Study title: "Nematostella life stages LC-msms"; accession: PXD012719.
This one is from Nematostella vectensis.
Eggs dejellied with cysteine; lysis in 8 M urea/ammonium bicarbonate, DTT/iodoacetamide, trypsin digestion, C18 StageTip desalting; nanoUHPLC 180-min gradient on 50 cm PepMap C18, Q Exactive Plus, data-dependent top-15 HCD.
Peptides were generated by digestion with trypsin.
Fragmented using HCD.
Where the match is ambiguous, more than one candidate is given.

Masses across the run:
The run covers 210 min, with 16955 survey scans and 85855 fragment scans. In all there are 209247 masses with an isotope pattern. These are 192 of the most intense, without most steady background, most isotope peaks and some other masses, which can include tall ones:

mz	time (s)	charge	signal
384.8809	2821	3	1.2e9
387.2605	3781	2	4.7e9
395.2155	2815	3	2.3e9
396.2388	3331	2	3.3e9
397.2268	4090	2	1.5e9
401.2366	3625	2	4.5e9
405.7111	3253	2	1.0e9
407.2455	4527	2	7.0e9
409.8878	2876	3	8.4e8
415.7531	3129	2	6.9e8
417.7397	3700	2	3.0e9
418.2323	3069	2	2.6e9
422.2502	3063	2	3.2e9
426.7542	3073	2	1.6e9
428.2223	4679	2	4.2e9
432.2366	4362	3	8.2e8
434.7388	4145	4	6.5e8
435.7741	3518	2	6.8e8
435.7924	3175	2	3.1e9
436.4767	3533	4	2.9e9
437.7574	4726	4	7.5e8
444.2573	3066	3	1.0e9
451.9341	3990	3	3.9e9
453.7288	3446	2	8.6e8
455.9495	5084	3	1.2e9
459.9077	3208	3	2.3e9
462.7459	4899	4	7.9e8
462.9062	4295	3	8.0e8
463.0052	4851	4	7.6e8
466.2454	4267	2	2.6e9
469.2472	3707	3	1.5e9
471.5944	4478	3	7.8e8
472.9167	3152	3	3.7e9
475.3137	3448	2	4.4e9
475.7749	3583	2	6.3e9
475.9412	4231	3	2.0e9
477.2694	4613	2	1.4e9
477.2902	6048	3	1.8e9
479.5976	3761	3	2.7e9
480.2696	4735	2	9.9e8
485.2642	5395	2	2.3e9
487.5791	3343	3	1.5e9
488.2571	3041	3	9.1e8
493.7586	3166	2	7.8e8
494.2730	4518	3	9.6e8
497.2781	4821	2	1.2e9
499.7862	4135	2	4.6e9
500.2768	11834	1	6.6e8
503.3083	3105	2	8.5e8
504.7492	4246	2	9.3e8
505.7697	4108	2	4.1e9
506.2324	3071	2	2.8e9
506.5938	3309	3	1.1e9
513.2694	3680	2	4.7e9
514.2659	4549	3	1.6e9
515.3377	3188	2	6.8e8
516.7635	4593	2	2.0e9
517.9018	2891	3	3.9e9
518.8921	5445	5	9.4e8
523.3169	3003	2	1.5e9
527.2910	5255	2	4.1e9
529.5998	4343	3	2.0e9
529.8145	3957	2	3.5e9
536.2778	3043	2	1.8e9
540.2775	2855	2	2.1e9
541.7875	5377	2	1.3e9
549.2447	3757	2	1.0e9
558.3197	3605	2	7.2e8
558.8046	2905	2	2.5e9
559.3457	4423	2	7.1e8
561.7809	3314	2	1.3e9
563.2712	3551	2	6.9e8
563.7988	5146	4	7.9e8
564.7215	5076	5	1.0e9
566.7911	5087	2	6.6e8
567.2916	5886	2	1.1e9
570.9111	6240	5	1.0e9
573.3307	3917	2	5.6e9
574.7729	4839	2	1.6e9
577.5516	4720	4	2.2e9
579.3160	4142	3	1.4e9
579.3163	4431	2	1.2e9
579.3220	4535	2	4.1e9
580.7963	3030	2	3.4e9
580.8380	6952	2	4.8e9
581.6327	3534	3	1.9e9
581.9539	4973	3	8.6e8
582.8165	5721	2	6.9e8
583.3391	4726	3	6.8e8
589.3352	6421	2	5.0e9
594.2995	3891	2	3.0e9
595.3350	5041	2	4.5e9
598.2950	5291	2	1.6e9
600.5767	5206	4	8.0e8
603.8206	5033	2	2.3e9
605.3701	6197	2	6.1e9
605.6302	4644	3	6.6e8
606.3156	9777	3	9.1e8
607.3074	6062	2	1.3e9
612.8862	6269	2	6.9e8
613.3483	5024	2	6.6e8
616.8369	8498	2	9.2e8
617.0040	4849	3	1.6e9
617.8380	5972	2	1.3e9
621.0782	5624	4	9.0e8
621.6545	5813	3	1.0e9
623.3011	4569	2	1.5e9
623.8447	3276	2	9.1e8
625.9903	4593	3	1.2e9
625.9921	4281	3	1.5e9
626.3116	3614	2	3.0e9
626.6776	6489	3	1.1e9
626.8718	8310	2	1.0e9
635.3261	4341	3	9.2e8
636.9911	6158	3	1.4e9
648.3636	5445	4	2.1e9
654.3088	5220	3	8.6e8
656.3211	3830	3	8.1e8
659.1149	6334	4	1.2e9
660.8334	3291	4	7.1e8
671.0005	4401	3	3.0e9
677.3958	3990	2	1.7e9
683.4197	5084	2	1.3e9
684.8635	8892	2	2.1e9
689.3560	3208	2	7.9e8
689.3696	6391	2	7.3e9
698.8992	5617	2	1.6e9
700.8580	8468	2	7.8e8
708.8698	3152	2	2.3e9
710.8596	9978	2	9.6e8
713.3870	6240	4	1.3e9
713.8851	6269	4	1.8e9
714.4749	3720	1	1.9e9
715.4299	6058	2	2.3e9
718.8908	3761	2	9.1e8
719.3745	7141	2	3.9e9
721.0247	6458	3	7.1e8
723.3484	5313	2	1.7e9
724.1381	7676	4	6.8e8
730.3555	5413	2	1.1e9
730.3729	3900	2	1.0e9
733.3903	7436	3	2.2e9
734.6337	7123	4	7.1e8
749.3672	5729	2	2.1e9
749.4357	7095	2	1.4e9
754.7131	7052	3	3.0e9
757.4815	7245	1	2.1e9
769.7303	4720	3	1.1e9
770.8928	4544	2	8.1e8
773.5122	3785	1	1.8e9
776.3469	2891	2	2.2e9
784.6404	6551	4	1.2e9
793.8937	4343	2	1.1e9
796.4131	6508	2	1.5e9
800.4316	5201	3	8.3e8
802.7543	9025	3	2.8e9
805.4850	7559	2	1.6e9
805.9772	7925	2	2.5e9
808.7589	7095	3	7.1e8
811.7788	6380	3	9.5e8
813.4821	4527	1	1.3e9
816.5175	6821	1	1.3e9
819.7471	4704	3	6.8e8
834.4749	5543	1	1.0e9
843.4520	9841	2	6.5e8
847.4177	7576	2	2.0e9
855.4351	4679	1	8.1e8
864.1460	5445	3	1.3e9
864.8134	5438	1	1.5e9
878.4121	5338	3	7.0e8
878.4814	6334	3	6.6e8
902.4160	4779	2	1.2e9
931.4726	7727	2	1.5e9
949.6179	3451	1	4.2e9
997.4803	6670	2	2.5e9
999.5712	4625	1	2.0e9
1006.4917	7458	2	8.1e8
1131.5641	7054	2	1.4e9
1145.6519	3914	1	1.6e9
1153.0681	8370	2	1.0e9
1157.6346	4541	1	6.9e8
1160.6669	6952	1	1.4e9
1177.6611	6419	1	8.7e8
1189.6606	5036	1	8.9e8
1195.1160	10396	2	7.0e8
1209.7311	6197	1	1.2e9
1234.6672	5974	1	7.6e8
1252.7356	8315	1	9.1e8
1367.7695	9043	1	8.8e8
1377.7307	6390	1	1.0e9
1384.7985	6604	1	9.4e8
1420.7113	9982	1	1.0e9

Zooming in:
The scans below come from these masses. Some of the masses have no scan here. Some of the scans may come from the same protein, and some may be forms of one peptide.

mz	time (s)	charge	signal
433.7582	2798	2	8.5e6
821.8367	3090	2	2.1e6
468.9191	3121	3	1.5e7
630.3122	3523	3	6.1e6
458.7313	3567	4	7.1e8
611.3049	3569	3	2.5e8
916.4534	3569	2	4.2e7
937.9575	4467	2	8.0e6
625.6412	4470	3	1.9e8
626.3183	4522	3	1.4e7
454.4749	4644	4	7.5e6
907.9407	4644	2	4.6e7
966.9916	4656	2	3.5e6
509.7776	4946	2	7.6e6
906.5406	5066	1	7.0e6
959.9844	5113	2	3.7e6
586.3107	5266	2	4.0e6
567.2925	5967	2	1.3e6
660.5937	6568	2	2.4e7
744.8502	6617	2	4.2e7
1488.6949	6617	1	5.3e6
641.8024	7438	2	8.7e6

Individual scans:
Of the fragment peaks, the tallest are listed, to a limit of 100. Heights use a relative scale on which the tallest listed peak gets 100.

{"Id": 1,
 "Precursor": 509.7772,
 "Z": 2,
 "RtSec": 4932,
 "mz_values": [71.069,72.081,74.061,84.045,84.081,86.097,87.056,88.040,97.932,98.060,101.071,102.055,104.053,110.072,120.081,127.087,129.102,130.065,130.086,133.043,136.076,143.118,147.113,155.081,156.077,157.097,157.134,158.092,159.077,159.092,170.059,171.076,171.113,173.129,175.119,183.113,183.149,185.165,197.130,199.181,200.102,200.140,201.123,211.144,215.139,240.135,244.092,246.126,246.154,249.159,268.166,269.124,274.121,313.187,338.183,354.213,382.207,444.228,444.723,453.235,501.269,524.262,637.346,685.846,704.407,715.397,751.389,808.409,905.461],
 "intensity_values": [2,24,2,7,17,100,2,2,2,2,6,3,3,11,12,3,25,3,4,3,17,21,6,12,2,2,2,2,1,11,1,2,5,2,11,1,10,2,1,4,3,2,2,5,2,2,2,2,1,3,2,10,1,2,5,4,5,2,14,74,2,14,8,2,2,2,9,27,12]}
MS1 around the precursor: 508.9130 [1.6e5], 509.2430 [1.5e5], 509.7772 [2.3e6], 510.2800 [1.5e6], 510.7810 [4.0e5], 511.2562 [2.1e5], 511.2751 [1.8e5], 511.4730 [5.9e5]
Proposed sequence: LPGNLWYR
Probability: 99%
Protein: UMOD/GP2/OIT3-like D8C domain-containing protein (NEMVEDRAFT_v1g200164, A7RPI2)
Peak identities: imm(L/I) at 86.097; imm(N) at 87.056; internal PG-28 at 127.087; imm(Y) at 136.076; internal PG at 155.081; y1-17 at 158.092; imm(W) at 159.092; y1 at 175.119; a2 at 183.149; b2 at 211.144; b3 at 268.166; internal PGN at 269.124; y2 at 338.183; a4 at 354.213; b4 at 382.207; y7-17^2+ at 444.723; y7^2+ at 453.235; precursor-17^2+ at 501.269; y3 at 524.262; y4 at 637.346; y5 at 751.389; y6 at 808.409; y7 at 905.461

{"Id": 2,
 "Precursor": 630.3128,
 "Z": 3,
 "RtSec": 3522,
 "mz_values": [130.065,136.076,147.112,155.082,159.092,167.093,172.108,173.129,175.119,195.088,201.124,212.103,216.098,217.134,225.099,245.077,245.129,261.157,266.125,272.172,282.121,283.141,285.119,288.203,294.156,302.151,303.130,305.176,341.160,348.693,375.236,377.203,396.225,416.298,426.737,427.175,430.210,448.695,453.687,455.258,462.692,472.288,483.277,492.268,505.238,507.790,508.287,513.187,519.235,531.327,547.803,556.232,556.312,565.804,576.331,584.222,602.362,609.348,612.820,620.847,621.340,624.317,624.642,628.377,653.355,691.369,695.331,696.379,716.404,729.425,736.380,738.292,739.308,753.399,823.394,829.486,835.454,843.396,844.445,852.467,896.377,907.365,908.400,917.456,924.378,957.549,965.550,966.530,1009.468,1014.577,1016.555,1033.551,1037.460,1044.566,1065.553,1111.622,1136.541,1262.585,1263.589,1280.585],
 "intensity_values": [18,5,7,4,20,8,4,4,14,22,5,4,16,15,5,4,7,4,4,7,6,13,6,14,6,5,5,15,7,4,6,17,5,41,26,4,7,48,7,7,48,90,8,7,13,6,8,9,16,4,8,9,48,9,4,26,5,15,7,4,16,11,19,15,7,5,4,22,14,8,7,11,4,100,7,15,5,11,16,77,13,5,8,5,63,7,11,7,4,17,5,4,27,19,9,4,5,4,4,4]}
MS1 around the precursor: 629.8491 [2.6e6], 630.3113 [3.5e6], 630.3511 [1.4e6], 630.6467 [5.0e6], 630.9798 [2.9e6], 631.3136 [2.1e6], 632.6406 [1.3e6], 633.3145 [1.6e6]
Proposed sequence: C[Carbamidomethyl]GTH[Carbamidomethyl]APGWIVGSHPSLR
Probability: 60%
Competing matches: [Carbamidomethyl]-C[Carbamidomethyl]GTHAPGWIVGSHPSLR - 10%
Too few site-determining ions to place the modification firmly.
Protein: UMOD/GP2/OIT3-like D8C domain-containing protein (NEMVEDRAFT_v1g200164, A7RPI2), if the peptide is right
Peak identities under the best match: internal PG at 155.082; imm(W) at 159.092; internal SL-28 at 173.129; y1 at 175.119; internal SL at 201.124; internal SH at 225.099; internal H[Carbamidomethyl]A at 266.125; internal GSH at 282.121; y2 at 288.203; y5^2+ at 305.176; internal PGW at 341.160; y6^2+ at 348.693; y3 at 375.236; y7^2+ at 377.203; y8^2+ at 426.737; b8-18^2+ at 453.687; y4-17 at 455.258; b8^2+ at 462.692; y4 at 472.288; y9^2+ at 483.277; b4 at 513.187; b9^2+ at 519.235; a5 at 556.232; b5 at 584.222; y5 at 609.348; precursor-17^3+ at 624.642; y12^2+ at 653.355; y6 at 696.379; y7-17 at 736.380; b7 at 738.292; y7 at 753.399; y8 at 852.467; a8 at 896.377; b8 at 924.378; y9 at 965.550; a9 at 1009.468; b9 at 1037.460; b10 at 1136.541; b12-18 at 1262.585; b12-18 13C at 1263.589; b12 at 1280.585

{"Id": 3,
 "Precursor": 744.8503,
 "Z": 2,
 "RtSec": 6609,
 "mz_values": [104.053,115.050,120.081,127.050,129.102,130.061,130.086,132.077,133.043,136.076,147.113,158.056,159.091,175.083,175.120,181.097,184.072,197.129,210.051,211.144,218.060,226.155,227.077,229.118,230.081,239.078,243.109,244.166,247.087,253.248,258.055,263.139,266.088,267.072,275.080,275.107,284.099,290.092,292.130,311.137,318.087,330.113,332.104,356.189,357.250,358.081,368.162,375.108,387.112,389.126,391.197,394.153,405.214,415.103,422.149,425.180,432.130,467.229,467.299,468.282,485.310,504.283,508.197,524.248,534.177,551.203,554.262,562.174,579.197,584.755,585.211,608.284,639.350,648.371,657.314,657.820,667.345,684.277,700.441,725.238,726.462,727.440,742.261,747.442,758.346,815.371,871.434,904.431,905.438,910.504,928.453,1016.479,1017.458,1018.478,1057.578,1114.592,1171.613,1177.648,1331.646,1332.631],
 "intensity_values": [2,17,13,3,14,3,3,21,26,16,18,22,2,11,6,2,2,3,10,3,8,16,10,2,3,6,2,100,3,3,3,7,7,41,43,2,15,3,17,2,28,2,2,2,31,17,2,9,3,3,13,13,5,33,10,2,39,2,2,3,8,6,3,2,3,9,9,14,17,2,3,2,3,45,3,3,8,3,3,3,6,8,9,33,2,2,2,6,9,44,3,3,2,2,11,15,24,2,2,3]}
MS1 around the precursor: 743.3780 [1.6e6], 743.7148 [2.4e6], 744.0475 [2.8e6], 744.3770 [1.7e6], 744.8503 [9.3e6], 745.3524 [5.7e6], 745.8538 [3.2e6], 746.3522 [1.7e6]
Proposed sequence: [Carbamyl]-NC[Carbamidomethyl]GGFYVYQLPK
Probability: 90%
Protein: UMOD/GP2/OIT3-like D8C domain-containing protein (NEMVEDRAFT_v1g200164, A7RPI2)
Peak identities: internal GG at 115.050; imm(F) at 120.081; y1-18 at 129.102; a1 at 130.061; y1-17 at 130.086; imm(C(cam)) at 133.043; imm(Y) at 136.076; y1 at 147.113; b1 at 158.056; internal LP at 211.144; internal C[Carbamidomethyl]G at 218.060; y2-18 at 226.155; y2 at 244.166; internal YV at 263.139; internal C[Carbamidomethyl]GG at 275.080; a2 at 290.092; internal YQ at 292.130; internal FY at 311.137; b2 at 318.087; y3 at 357.250; b3-17 at 358.081; internal GFY at 368.162; b3 at 375.108; internal VYQ at 391.197; internal YQL at 405.214; b4-17 at 415.103; internal C[Carbamidomethyl]GGF at 422.149; internal GGFY at 425.180; b4 at 432.130; internal GFYV at 467.229; y4-18 at 467.299; y4-17 at 468.282; y4 at 485.310; internal VYQL at 504.283; a5 at 551.203; internal YVYQ at 554.262; b5-17 at 562.174; b5 at 579.197; y5 at 648.371; y11-17^2+ at 657.820; b6-17 at 725.238; b6 at 742.261; y6 at 747.442; y7 at 910.504; y8 at 1057.578; y9 at 1114.592; y10 at 1171.613; y11 at 1331.646

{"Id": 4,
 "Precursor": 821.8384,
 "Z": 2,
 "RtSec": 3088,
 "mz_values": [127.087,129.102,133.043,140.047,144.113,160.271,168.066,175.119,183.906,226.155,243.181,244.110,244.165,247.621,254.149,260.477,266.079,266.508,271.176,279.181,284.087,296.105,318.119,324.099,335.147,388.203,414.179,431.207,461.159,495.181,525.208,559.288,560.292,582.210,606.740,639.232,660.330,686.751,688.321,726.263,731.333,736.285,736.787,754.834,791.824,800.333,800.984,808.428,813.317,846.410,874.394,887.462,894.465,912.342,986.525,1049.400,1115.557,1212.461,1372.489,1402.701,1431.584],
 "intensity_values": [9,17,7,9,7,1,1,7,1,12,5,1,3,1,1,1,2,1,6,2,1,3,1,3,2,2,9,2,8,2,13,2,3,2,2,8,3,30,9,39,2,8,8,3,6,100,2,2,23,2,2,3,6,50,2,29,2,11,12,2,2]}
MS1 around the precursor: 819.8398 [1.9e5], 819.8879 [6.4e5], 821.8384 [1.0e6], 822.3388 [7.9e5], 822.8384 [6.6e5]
Proposed sequence: [Carbamyl]-KVC[Carbamidomethyl]YHWSGSC[Carbamidomethyl]C[Carbamidomethyl]R
Probability: 70%
Competing matches: K[Carbamyl]VC[Carbamidomethyl]YHWSGSC[Carbamidomethyl]C[Carbamidomethyl]R - 15%
Too few site-determining ions to place the modification firmly.
Protein: UMOD/GP2/OIT3-like D8C domain-containing protein (NEMVEDRAFT_v1g200164, A7RPI2)
Peak identities under the best match: imm(C(cam)) at 133.043; a1 at 144.113; y1 at 175.119; a2 at 243.181; b2-17 at 254.149; b2 at 271.176; internal C[Carbamidomethyl]Y-28 at 296.105; y2-17 at 318.119; internal C[Carbamidomethyl]Y at 324.099; y2 at 335.147; b3-17 at 414.179; b3 at 431.207; internal C[Carbamidomethyl]YH at 461.159; y3 at 495.181; y8^2+ at 525.208; y4 at 582.210; y9^2+ at 606.740; y5 at 639.232; y10^2+ at 686.751; y6 at 726.263; b5 at 731.333; y11^2+ at 736.285; y11^2+ 13C at 736.787; precursor-17^2+ at 813.317; y7 at 912.342; y8 at 1049.400; y9 at 1212.461; y10 at 1372.489

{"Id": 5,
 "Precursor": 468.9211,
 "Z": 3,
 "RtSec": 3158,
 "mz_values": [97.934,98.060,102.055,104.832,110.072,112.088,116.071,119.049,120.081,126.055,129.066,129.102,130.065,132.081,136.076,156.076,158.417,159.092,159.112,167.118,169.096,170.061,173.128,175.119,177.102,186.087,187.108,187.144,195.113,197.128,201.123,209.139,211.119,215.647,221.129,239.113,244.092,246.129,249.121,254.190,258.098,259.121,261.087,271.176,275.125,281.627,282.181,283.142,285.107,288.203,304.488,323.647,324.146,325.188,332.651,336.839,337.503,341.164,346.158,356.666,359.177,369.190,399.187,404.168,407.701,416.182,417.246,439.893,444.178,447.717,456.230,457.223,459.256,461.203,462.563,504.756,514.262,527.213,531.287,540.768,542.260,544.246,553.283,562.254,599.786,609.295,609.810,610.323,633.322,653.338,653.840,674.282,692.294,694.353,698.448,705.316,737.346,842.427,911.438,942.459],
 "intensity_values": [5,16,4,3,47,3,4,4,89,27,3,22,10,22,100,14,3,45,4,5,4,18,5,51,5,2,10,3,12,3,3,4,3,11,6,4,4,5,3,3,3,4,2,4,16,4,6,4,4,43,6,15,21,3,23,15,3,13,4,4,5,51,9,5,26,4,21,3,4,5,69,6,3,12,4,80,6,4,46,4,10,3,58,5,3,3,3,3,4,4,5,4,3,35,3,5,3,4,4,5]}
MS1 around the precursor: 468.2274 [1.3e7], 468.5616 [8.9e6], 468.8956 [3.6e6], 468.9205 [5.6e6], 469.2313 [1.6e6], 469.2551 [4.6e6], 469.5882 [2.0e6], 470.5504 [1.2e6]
Proposed sequence: VSLPPPPPEC[Carbamidomethyl]RR
Probability: 99%
Protein: UMOD/GP2/OIT3-like D8C domain-containing protein (NEMVEDRAFT_v1g200164, A7RPI2)
Peak identities: imm(E) at 102.055; imm(R-17) at 112.088; a2 at 159.112; b2-18 at 169.096; y1 at 175.119; b2 at 187.108; y3^2+ at 246.129; b3-18 at 282.181; y5^2+ at 359.177; y9^3+ at 369.190; y6-17^2+ at 399.187; y6^2+ at 407.701; y7-17^2+ at 447.717; y7^2+ at 456.230; y8^2+ at 504.756; y9^2+ at 553.283; y11^2+ at 653.338; y11^2+ 13C at 653.840; y7 at 911.438

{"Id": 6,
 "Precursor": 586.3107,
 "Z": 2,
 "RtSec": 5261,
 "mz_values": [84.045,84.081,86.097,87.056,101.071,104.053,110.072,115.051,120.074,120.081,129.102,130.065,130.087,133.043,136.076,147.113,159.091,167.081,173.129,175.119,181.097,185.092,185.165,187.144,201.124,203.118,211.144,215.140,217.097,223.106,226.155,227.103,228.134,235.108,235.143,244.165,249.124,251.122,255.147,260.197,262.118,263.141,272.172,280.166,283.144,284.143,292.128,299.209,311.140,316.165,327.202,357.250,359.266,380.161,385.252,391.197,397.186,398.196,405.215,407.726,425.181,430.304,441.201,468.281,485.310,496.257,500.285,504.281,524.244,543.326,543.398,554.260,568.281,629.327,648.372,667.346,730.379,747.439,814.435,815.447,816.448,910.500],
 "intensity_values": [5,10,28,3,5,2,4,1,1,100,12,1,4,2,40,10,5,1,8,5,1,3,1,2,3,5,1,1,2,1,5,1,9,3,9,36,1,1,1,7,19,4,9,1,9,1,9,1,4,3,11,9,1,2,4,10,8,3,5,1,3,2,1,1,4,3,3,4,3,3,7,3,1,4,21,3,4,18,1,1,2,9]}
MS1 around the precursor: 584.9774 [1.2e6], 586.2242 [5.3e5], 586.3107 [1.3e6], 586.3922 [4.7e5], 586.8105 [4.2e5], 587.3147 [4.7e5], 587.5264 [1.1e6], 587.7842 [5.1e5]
Relative to scan 3, this peptide measures about 317.08 Da lighter. Recurring here: that scan's y1, y2, y3, y4, y5, y6 and y7. Moved by the same mass: that scan's b4 to 115.051 (b2 here), b5 to 262.118 (b3 here), b6 to 425.181 (b4 here).
Proposed sequence: GGFYVYQLPK
Probability: 99%
Protein: UMOD/GP2/OIT3-like D8C domain-containing protein (NEMVEDRAFT_v1g200164, A7RPI2)
Peak identities: imm(Q-17) at 84.045; imm(K-17) at 84.081; imm(L/I) at 86.097; a2 at 87.056; imm(Q) at 101.071; b2 at 115.051; imm(F) at 120.081; y1-18 at 129.102; y1-17 at 130.087; imm(Y) at 136.076; y1 at 147.113; internal LP at 211.144; y2-18 at 226.155; y2 at 244.165; b3 at 262.118; internal FY-28 at 283.144; internal YQ at 292.128; internal FY at 311.140; y3 at 357.250; internal VYQ at 391.197; a4 at 397.186; internal YQL at 405.215; b4 at 425.181; y4-17 at 468.281; y4 at 485.310; a5 at 496.257; internal VYQL at 504.281; b5 at 524.244; internal YVYQ at 554.260; y5 at 648.372; y6 at 747.439; y7 at 910.500

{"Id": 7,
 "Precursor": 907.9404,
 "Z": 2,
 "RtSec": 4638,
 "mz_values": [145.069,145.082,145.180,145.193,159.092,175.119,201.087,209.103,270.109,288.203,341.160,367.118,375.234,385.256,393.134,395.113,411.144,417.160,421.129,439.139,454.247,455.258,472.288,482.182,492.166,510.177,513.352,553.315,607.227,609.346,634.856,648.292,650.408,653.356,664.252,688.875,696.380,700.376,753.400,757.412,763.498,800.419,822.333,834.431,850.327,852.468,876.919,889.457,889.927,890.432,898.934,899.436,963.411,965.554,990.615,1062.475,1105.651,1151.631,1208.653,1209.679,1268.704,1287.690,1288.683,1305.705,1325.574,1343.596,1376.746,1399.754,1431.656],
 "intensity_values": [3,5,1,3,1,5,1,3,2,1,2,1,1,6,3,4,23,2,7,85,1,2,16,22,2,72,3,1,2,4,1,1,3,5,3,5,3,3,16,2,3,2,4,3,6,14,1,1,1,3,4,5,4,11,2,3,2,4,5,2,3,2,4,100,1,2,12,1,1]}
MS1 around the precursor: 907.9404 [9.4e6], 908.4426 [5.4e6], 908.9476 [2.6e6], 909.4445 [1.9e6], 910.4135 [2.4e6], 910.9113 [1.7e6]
Proposed sequence: C[Pyro-carbamidomethyl]GTHAPGWIVGSHPSLR
Probability: 70%
Protein: UMOD/GP2/OIT3-like D8C domain-containing protein (NEMVEDRAFT_v1g200164, A7RPI2), if the peptide is right
Peak identities: imm(W) at 159.092; y1 at 175.119; internal HA at 209.103; y2 at 288.203; internal PGW at 341.160; y3 at 375.234; a4 at 411.144; b4-18 at 421.129; b4 at 439.139; internal PGWI at 454.247; y4-17 at 455.258; y4 at 472.288; a5 at 482.182; b5-18 at 492.166; b5 at 510.177; internal PGWIV at 553.315; b6 at 607.227; y5 at 609.346; y12^2+ at 653.356; b7 at 664.252; y13^2+ at 688.875; y6 at 696.380; y7 at 753.400; y14^2+ at 757.412; a8 at 822.333; b8 at 850.327; y8 at 852.468; precursor-18^2+ at 898.934; precursor-17^2+ at 899.436; b9 at 963.411; y9 at 965.554; b10 at 1062.475; y10 at 1151.631; y11 at 1208.653; y12-18 at 1287.690; y12-17 at 1288.683; y12 at 1305.705; b13-18 at 1325.574; b13 at 1343.596; y13 at 1376.746

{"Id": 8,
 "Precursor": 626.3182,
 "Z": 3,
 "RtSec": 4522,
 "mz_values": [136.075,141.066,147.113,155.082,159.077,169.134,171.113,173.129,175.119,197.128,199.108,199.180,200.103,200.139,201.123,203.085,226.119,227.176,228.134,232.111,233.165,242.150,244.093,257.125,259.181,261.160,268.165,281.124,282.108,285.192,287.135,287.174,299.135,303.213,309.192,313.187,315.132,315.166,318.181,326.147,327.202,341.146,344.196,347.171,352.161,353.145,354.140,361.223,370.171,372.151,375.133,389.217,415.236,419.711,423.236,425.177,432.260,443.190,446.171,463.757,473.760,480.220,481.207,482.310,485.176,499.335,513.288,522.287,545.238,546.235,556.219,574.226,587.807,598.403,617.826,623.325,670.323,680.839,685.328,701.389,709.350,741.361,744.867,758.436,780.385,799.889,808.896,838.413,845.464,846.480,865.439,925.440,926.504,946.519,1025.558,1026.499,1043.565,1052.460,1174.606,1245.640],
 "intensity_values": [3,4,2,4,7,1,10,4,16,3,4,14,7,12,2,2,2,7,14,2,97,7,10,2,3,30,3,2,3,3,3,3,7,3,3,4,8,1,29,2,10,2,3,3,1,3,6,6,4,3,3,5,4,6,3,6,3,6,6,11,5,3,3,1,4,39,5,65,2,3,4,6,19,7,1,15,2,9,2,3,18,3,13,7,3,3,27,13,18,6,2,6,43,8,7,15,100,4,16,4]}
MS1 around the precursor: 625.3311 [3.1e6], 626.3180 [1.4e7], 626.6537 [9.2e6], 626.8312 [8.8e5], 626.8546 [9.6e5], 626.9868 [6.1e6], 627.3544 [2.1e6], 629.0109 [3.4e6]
Proposed sequence: FLGAAGN[Deamidated]AMPTSC[Carbamidomethyl]VPVKR
Probability: 99%
Protein: UMOD/GP2/OIT3-like D8C domain-containing protein (NEMVEDRAFT_v1g200164, A7RPI2)
Peak identities: internal VP-28 at 169.134; internal LG at 171.113; y1 at 175.119; internal VP at 197.128; internal PT at 199.108; internal GAA at 200.103; internal AM at 203.085; a2 at 233.165; internal LGA at 242.150; internal AGN[Deamidated] at 244.093; internal GAAG at 257.125; b2 at 261.160; y2 at 303.213; internal LGAA at 313.187; internal AAGN[Deamidated] at 315.132; b3 at 318.181; a4 at 361.223; internal GN[Deamidated]AM at 375.133; b4 at 389.217; y7^2+ at 423.236; internal PTSC[Carbamidomethyl] at 446.171; y8^2+ at 473.760; y4-17 at 482.310; y4 at 499.335; y9^2+ at 522.287; internal PTSC[Carbamidomethyl]V at 545.238; y10^2+ at 587.807; y5 at 598.403; y11^2+ at 623.325; y12^2+ at 680.839; b8-18 at 685.328; y13^2+ at 709.350; y14^2+ at 744.867; y6 at 758.436; y15^2+ at 780.385; y16-18^2+ at 799.889; y16^2+ at 808.896; y7 at 845.464; y17^2+ at 865.439; y8 at 946.519; y9-18 at 1025.558; y9 at 1043.565; y10 at 1174.606; y11 at 1245.640

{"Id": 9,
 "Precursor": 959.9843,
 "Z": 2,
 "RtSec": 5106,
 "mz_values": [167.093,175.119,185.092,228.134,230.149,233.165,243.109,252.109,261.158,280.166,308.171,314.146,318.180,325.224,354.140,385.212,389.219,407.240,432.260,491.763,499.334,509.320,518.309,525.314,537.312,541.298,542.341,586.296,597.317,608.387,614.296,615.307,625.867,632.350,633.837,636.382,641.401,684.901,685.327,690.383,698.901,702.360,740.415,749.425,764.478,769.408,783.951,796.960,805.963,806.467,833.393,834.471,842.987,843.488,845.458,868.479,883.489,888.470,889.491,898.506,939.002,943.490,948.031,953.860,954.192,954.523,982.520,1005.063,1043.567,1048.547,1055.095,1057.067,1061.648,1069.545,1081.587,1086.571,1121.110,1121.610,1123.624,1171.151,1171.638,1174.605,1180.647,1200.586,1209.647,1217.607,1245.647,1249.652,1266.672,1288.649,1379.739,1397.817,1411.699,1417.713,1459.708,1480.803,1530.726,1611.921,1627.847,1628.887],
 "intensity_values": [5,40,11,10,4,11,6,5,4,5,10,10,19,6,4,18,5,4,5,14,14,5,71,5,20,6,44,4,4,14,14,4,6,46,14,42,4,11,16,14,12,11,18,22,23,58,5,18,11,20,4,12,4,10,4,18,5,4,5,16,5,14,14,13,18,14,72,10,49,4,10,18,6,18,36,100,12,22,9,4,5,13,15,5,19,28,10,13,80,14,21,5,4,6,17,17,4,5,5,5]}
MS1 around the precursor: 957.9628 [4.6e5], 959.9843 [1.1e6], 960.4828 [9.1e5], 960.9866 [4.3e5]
Relative to scan 8, the neutral mass is about 42.02 Da heavier. Recurring here: that scan's b2, b3, b4 and y1.
Proposed sequence: FLGAAGNAMPTSC[Carbamidomethyl]VPVK[Carbamyl]R
Probability: 90%
Protein: UMOD/GP2/OIT3-like D8C domain-containing protein (NEMVEDRAFT_v1g200164, A7RPI2)
Peak identities: y1 at 175.119; a2 at 233.165; internal AGN at 243.109; b2 at 261.158; internal AAGN at 314.146; b3 at 318.180; b4 at 389.219; y4-17 at 525.314; y4 at 542.341; b7-17 at 614.296; y5 at 641.401; b8-17 at 685.327; b8 at 702.360; b9 at 833.393; y7 at 888.470; y9-17 at 1069.545; y9 at 1086.571; y10-17 at 1200.586; y10 at 1217.607; y11 at 1288.649; y13 at 1459.708; y14 at 1530.726

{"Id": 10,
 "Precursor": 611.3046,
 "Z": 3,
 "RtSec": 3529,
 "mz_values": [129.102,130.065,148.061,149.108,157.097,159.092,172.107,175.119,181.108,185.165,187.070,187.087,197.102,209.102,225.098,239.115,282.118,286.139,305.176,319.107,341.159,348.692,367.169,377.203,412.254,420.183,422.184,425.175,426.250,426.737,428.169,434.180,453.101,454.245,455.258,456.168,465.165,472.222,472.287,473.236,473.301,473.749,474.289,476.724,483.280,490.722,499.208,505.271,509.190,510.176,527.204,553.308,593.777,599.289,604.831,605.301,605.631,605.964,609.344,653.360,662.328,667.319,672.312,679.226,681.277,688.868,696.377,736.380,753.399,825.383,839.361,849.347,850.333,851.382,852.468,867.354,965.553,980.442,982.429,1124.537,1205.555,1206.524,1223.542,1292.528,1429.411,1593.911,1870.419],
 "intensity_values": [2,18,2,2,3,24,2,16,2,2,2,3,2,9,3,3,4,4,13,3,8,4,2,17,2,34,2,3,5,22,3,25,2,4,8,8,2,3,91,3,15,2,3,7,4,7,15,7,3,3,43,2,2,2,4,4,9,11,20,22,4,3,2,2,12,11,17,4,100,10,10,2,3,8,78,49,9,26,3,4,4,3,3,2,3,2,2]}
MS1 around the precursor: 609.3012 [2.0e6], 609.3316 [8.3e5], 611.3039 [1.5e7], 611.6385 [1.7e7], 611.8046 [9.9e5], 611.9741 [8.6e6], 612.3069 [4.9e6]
Proposed sequence: C[Carbamidomethyl]GTHAPGWIVGSHPSLR
Probability: 99%
Protein: UMOD/GP2/OIT3-like D8C domain-containing protein (NEMVEDRAFT_v1g200164, A7RPI2)
Peak identities: internal VG-28 at 129.102; internal VG at 157.097; imm(W) at 159.092; y1 at 175.119; internal HA-28 at 181.108; internal SH-28 at 197.102; internal HA at 209.102; internal SH at 225.098; internal TH at 239.115; internal GSH at 282.118; y5^2+ at 305.176; b3 at 319.107; internal PGW at 341.159; y6^2+ at 348.692; internal GTHA at 367.169; y7^2+ at 377.203; b8-18^2+ at 425.175; y8^2+ at 426.737; a4 at 428.169; b8^2+ at 434.180; internal PGWI at 454.245; y4-17 at 455.258; b4 at 456.168; y4 at 472.287; y9^2+ at 483.280; b9^2+ at 490.722; a5 at 499.208; y14^3+ at 505.271; b5-18 at 509.190; b5 at 527.204; y11^2+ at 604.831; precursor-18^3+ at 605.301; precursor-17^3+ at 605.631; precursor-17^3+ 13C at 605.964; y5 at 609.344; y12^2+ at 653.360; b7 at 681.277; y13^2+ at 688.868; y6 at 696.377; y7-17 at 736.380; y7 at 753.399; a8 at 839.361; b8-18 at 849.347; y8 at 852.468; b8 at 867.354; y9 at 965.553; b9 at 980.442; b12-18 at 1205.555

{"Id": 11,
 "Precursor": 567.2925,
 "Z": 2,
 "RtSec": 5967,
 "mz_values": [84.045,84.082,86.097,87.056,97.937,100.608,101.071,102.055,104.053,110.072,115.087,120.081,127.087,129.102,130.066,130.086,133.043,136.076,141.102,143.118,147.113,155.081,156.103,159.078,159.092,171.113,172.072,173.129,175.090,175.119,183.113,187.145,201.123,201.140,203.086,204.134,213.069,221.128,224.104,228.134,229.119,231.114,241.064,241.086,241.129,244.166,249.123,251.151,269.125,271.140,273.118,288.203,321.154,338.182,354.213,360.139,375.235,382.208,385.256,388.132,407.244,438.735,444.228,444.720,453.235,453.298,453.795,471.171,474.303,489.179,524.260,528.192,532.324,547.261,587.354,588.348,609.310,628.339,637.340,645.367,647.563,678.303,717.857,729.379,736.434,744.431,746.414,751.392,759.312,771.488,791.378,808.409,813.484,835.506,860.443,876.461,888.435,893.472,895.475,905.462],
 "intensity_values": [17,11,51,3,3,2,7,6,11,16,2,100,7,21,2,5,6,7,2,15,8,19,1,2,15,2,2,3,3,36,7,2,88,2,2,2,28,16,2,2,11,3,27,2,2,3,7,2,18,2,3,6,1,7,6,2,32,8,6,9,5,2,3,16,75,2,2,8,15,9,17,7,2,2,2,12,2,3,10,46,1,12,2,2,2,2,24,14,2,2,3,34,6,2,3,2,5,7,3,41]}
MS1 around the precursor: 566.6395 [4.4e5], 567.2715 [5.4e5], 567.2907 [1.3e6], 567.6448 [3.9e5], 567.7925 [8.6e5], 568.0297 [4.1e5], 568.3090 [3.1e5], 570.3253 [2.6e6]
Relative to scan 1, this peptide measures about 115.03 Da heavier. The peaks in common include that scan's y1, y2, y3, y4, y5, y6, y7 and y7^2+.
Proposed sequence: DLPGNLWYR
Probability: 99%
Protein: UMOD/GP2/OIT3-like D8C domain-containing protein (NEMVEDRAFT_v1g200164, A7RPI2)
Peak identities: imm(L/I) at 86.097; imm(N) at 87.056; imm(Y) at 136.076; imm(W) at 159.092; y1 at 175.119; a2 at 201.123; b2 at 229.119; internal PGN at 269.125; y2-17 at 321.154; y2 at 338.182; internal LPGN at 382.208; y7-17^2+ at 444.720; y7^2+ at 453.235; y3 at 524.260; y4 at 637.340; y5 at 751.392; y6-17 at 791.378; y6 at 808.409; y7-17 at 888.435; y7 at 905.462

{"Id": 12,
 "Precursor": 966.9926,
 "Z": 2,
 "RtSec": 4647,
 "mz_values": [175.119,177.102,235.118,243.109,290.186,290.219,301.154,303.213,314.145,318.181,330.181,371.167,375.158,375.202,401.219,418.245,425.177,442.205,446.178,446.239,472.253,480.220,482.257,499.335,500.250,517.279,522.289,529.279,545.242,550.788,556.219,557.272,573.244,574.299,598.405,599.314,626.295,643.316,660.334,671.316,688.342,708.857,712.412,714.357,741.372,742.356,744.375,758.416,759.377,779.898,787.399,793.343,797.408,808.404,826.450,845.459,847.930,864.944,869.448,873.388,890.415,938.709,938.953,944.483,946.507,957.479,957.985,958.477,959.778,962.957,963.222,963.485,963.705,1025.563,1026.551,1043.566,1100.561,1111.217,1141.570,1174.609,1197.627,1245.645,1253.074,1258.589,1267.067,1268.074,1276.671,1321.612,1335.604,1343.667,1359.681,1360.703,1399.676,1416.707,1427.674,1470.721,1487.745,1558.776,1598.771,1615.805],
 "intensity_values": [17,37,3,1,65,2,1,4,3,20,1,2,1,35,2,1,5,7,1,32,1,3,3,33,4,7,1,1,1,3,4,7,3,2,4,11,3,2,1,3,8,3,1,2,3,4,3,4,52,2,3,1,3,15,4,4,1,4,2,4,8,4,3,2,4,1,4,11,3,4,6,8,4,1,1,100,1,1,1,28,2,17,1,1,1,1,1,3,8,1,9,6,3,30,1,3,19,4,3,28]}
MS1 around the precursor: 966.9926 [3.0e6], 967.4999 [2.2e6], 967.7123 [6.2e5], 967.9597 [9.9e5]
Proposed sequence: [Carbamidomethyl]-FLGAAGNAMPTSC[Carbamidomethyl]VPVKR
Probability: 25%
Protein: UMOD/GP2/OIT3-like D8C domain-containing protein (NEMVEDRAFT_v1g200164, A7RPI2), if the peptide is right
Peak identities: y1 at 175.119; a1 at 177.102; internal AGN at 243.109; a2 at 290.186; y2 at 303.213; internal AAGN at 314.145; b2 at 318.181; b3 at 375.202; a4 at 418.245; b4 at 446.239; y4 at 499.335; b5 at 517.279; y9^2+ at 522.289; internal PTSC[Carbamidomethyl]V at 545.242; b6 at 574.299; y5 at 598.405; b7-17 at 671.316; b7 at 688.342; y13^2+ at 708.857; b8-18 at 741.372; b8-17 at 742.356; y14^2+ at 744.375; b8 at 759.377; y15^2+ at 779.898; y16^2+ at 808.404; y7 at 845.459; y17^2+ at 864.944; b9-17 at 873.388; b9 at 890.415; y8 at 946.507; precursor-18^2+ at 957.985; precursor-17^2+ at 958.477; y9-18 at 1025.563; y9-17 at 1026.551; y9 at 1043.566; y10 at 1174.609; y11 at 1245.645; y12 at 1359.681; y13-17 at 1399.676; y13 at 1416.707; y14-17 at 1470.721; y14 at 1487.745; y15 at 1558.776; y16-17 at 1598.771; y16 at 1615.805

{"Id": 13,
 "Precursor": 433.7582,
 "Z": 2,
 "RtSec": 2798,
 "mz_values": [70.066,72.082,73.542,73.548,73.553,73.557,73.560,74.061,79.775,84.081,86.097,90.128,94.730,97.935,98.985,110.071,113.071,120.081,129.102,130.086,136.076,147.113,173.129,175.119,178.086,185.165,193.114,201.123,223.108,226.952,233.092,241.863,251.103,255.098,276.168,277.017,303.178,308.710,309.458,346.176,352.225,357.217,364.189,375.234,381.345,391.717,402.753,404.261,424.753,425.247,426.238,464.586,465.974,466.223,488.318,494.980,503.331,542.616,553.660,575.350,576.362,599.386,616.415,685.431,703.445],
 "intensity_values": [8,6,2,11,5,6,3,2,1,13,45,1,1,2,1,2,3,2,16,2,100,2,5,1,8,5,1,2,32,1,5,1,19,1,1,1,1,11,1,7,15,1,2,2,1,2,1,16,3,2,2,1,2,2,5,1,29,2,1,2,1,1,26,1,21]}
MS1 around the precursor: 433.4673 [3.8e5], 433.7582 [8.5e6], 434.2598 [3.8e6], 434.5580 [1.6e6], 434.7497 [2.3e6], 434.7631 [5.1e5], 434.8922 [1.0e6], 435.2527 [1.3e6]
Proposed sequence: YSLVTRK
Probability: 99%
Protein: UMOD/GP2/OIT3-like D8C domain-containing protein (NEMVEDRAFT_v1g200164, A7RPI2)
Peak identities: imm(V) at 72.082; imm(T) at 74.061; imm(K-17) at 84.081; imm(L/I) at 86.097; y1-18 at 129.102; y1-17 at 130.086; imm(Y) at 136.076; y1 at 147.113; internal SL-28 at 173.129; internal SL at 201.123; a2 at 223.108; b2-18 at 233.092; b2 at 251.103; y5^2+ at 308.710; b3-18 at 346.176; y6^2+ at 352.225; b3 at 364.189; y3 at 404.261; precursor-18^2+ at 424.753; precursor-17^2+ at 425.247; y4 at 503.331; y5-17 at 599.386; y5 at 616.415; y6-18 at 685.431; y6 at 703.445

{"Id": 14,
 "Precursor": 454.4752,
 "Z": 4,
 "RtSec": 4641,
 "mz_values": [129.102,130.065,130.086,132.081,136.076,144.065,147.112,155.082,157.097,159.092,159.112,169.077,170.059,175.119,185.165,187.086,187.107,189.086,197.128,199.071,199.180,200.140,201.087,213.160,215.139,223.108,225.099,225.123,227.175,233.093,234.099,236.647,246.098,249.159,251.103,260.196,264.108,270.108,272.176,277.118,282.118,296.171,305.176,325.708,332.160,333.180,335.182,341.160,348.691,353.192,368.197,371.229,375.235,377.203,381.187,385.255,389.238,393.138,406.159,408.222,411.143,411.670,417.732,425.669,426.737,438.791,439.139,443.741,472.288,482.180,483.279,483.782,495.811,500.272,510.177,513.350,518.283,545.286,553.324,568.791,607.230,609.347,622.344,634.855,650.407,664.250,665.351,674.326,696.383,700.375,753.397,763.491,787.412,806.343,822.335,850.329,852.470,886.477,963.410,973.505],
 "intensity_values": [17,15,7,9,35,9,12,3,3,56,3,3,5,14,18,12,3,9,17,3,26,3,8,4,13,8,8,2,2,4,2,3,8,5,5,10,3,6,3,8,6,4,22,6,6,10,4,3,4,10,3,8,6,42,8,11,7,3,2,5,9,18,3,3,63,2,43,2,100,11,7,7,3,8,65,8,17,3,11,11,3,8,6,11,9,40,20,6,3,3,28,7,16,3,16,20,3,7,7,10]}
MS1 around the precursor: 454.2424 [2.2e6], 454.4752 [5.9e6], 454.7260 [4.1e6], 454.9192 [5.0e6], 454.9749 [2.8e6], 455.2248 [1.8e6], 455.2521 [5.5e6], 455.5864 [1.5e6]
Compared with scan 10, this peptide measures about 17.02 Da lighter. Recurring here: that scan's y5^2+, y6, y6^2+, y7, y7^2+, y8, y8^2+ and y9^2+. Moved by the same mass, divided by the ion's charge: that scan's b4 to 439.139, b5 to 510.177, b7 to 664.250, b8 to 850.329, b8^2+ to 425.669.
Proposed sequence: C[Pyro-carbamidomethyl]GTHAPGWIVGSHPSLR
Probability: 70%
Protein: UMOD/GP2/OIT3-like D8C domain-containing protein (NEMVEDRAFT_v1g200164, A7RPI2), if the peptide is right
Peak identities: internal VG-28 at 129.102; internal PG at 155.082; internal VG at 157.097; imm(W) at 159.092; y1 at 175.119; internal IV-28 at 185.165; internal IV at 213.160; internal SH at 225.099; y4^2+ at 236.647; internal GSH-18 at 264.108; internal GSH at 282.118; y5-18^2+ at 296.171; y5^2+ at 305.176; internal PGW at 341.160; y6^2+ at 348.691; y7-18^2+ at 368.197; y3 at 375.235; y7^2+ at 377.203; internal VGSH at 381.187; a4 at 411.143; y8-18^2+ at 417.732; b8^2+ at 425.669; y8^2+ at 426.737; b4 at 439.139; y4 at 472.288; a5 at 482.180; y9^2+ at 483.279; y9^2+ 13C at 483.782; b5 at 510.177; b6 at 607.230; y5 at 609.347; b7 at 664.250; y6 at 696.383; y7 at 753.397; a8 at 822.335; b8 at 850.329; y8 at 852.470; b9 at 963.410

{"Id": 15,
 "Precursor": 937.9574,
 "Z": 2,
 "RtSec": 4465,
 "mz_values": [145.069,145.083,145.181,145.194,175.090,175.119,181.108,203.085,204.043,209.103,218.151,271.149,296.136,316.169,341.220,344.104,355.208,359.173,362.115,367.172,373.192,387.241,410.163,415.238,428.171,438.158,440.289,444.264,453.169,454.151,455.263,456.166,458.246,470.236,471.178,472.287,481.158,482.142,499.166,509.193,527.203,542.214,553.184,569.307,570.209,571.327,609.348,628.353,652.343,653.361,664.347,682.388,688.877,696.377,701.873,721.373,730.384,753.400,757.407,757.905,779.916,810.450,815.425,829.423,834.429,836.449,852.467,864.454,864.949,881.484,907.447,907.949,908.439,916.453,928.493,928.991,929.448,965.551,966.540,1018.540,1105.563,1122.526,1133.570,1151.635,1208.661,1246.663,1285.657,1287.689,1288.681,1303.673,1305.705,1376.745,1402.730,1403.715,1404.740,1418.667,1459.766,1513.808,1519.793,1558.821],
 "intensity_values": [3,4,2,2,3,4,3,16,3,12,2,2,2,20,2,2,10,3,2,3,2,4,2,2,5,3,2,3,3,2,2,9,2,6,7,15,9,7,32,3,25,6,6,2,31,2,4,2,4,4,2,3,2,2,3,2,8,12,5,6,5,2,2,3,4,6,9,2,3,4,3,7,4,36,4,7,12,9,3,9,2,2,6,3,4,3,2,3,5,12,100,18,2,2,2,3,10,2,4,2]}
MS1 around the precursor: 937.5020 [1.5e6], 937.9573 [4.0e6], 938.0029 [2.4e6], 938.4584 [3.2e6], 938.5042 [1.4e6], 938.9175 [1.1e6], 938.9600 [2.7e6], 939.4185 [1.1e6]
Relative to scan 10, the neutral mass is about 43.01 Da heavier. Shared peaks include scan 10's y4, y5, y6, y7, y8, y9, y12^2+ and y13^2+. Shifted by that mass: scan 10's b3 to 362.115, b4 to 499.166, b5 to 570.209.
Proposed sequence: [Carbamyl]-C[Carbamidomethyl]GTHAPGWIVGSHPSLR
Probability: 90%
Protein: UMOD/GP2/OIT3-like D8C domain-containing protein (NEMVEDRAFT_v1g200164, A7RPI2)
Peak identities: y1 at 175.119; internal HA-28 at 181.108; b1 at 204.043; internal HA at 209.103; internal GTH at 296.136; b3-18 at 344.104; b3 at 362.115; internal GTHA at 367.172; y4-17 at 455.263; a4 at 471.178; y4 at 472.287; b4-18 at 481.158; b4 at 499.166; a5 at 542.214; b5 at 570.209; y5 at 609.348; y12^2+ at 653.361; y13^2+ at 688.877; y6 at 696.377; y7 at 753.400; y14^2+ at 757.407; y14^2+ 13C at 757.905; y16^2+ at 836.449; y8 at 852.467; precursor-17^2+ at 929.448; y9 at 965.551; b10 at 1122.526; y10 at 1151.635; y11 at 1208.661; y12-18 at 1287.689; y12-17 at 1288.681; y12 at 1305.705; y13 at 1376.745; y14 at 1513.808

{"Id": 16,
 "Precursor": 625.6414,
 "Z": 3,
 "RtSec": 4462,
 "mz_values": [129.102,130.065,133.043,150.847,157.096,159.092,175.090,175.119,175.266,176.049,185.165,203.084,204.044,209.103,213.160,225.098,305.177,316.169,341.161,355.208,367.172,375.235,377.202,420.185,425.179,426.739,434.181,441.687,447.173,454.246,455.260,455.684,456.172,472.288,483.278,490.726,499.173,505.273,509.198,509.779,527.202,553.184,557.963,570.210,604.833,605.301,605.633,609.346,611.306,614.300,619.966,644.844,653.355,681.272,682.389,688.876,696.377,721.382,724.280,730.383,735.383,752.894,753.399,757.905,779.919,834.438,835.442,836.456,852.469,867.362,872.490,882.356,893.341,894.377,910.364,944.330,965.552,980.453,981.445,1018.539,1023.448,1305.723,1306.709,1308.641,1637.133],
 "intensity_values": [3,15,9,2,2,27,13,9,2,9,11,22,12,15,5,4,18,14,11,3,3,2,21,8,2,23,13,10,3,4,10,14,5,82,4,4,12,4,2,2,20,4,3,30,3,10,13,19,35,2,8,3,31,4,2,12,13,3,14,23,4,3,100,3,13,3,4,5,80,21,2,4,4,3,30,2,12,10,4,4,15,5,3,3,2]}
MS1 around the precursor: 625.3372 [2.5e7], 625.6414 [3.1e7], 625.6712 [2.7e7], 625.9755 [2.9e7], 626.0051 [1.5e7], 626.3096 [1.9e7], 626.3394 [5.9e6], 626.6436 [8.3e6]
The same neutral mass as scan 15, at another charge and at about the same time. The peaks in common include scan 15's y4, y5, y6, y7, y8, y9, y12^2+ and y13^2+.
Proposed sequence: [Carbamyl]-C[Carbamidomethyl]GTHAPGWIVGSHPSLR
Probability: 90%
Protein: UMOD/GP2/OIT3-like D8C domain-containing protein (NEMVEDRAFT_v1g200164, A7RPI2)
Peak identities: internal VG-28 at 129.102; imm(C(cam)) at 133.043; internal VG at 157.096; imm(W) at 159.092; y1 at 175.119; a1 at 176.049; internal IV-28 at 185.165; b1 at 204.044; internal HA at 209.103; internal IV at 213.160; internal SH at 225.098; y5^2+ at 305.177; internal PGW at 341.161; internal GTHA at 367.172; y3 at 375.235; y7^2+ at 377.202; y8^2+ at 426.739; internal PGWI at 454.246; y4-17 at 455.260; b8^2+ at 455.684; y4 at 472.288; y9^2+ at 483.278; b4 at 499.173; y14^3+ at 505.273; y16^3+ at 557.963; b5 at 570.210; y11^2+ at 604.833; y5 at 609.346; precursor-17^3+ at 619.966; y12-17^2+ at 644.844; y12^2+ at 653.355; y13^2+ at 688.876; y6 at 696.377; b7 at 724.280; y7-18 at 735.383; y7 at 753.399; y8-17 at 835.442; y8 at 852.469; b8 at 910.364; y9 at 965.552; b9 at 1023.448

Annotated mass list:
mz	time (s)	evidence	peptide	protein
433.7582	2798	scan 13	YSLVTRK	UMOD/GP2/OIT3-like D8C domain-containing protein (A7RPI2)
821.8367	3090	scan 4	[Carbamyl]-KVC[Carbamidomethyl]YHWSGSC[Carbamidomethyl]C[Carbamidomethyl]R (site uncertain)	UMOD/GP2/OIT3-like D8C domain-containing protein (A7RPI2)
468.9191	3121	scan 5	VSLPPPPPEC[Carbamidomethyl]RR	UMOD/GP2/OIT3-like D8C domain-containing protein (A7RPI2)
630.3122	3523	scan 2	C[Carbamidomethyl]GTH[Carbamidomethyl]APGWIVGSHPSLR (uncertain)	UMOD/GP2/OIT3-like D8C domain-containing protein (A7RPI2), if the peptide is right
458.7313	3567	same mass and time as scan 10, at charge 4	C[Carbamidomethyl]GTHAPGWIVGSHPSLR	UMOD/GP2/OIT3-like D8C domain-containing protein (A7RPI2)
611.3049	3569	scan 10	C[Carbamidomethyl]GTHAPGWIVGSHPSLR	UMOD/GP2/OIT3-like D8C domain-containing protein (A7RPI2)
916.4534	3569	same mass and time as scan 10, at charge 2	C[Carbamidomethyl]GTHAPGWIVGSHPSLR	UMOD/GP2/OIT3-like D8C domain-containing protein (A7RPI2)
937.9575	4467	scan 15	[Carbamyl]-C[Carbamidomethyl]GTHAPGWIVGSHPSLR	UMOD/GP2/OIT3-like D8C domain-containing protein (A7RPI2)
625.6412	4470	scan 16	[Carbamyl]-C[Carbamidomethyl]GTHAPGWIVGSHPSLR	UMOD/GP2/OIT3-like D8C domain-containing protein (A7RPI2)
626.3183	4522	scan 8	FLGAAGN[Deamidated]AMPTSC[Carbamidomethyl]VPVKR	UMOD/GP2/OIT3-like D8C domain-containing protein (A7RPI2)
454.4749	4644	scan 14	C[Pyro-carbamidomethyl]GTHAPGWIVGSHPSLR (uncertain)	UMOD/GP2/OIT3-like D8C domain-containing protein (A7RPI2), if the peptide is right
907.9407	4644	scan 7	C[Pyro-carbamidomethyl]GTHAPGWIVGSHPSLR (uncertain)	UMOD/GP2/OIT3-like D8C domain-containing protein (A7RPI2), if the peptide is right
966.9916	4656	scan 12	[Carbamidomethyl]-FLGAAGNAMPTSC[Carbamidomethyl]VPVKR (only a guess)	UMOD/GP2/OIT3-like D8C domain-containing protein (A7RPI2), if the peptide is right
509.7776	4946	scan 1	LPGNLWYR	UMOD/GP2/OIT3-like D8C domain-containing protein (A7RPI2)
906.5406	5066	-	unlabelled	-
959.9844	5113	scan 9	FLGAAGNAMPTSC[Carbamidomethyl]VPVK[Carbamyl]R	UMOD/GP2/OIT3-like D8C domain-containing protein (A7RPI2)
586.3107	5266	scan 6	GGFYVYQLPK	UMOD/GP2/OIT3-like D8C domain-containing protein (A7RPI2)
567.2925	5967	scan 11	DLPGNLWYR	UMOD/GP2/OIT3-like D8C domain-containing protein (A7RPI2)
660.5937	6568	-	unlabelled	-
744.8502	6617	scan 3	[Carbamyl]-NC[Carbamidomethyl]GGFYVYQLPK	UMOD/GP2/OIT3-like D8C domain-containing protein (A7RPI2)
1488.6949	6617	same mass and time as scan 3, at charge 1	[Carbamyl]-NC[Carbamidomethyl]GGFYVYQLPK	UMOD/GP2/OIT3-like D8C domain-containing protein (A7RPI2)
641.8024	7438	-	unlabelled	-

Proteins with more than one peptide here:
- Scans 1, 3, 4, 5, 6, 8, 9, 10, 11, 13, 15 and 16: 9 peptides of UMOD/GP2/OIT3-like D8C domain-containing protein (NEMVEDRAFT_v1g200164, A7RPI2). These scans cover residues 283-344, 353-364 and 377-388 of its 507 residues. Scans 2, 7, 12 and 14 may belong here too.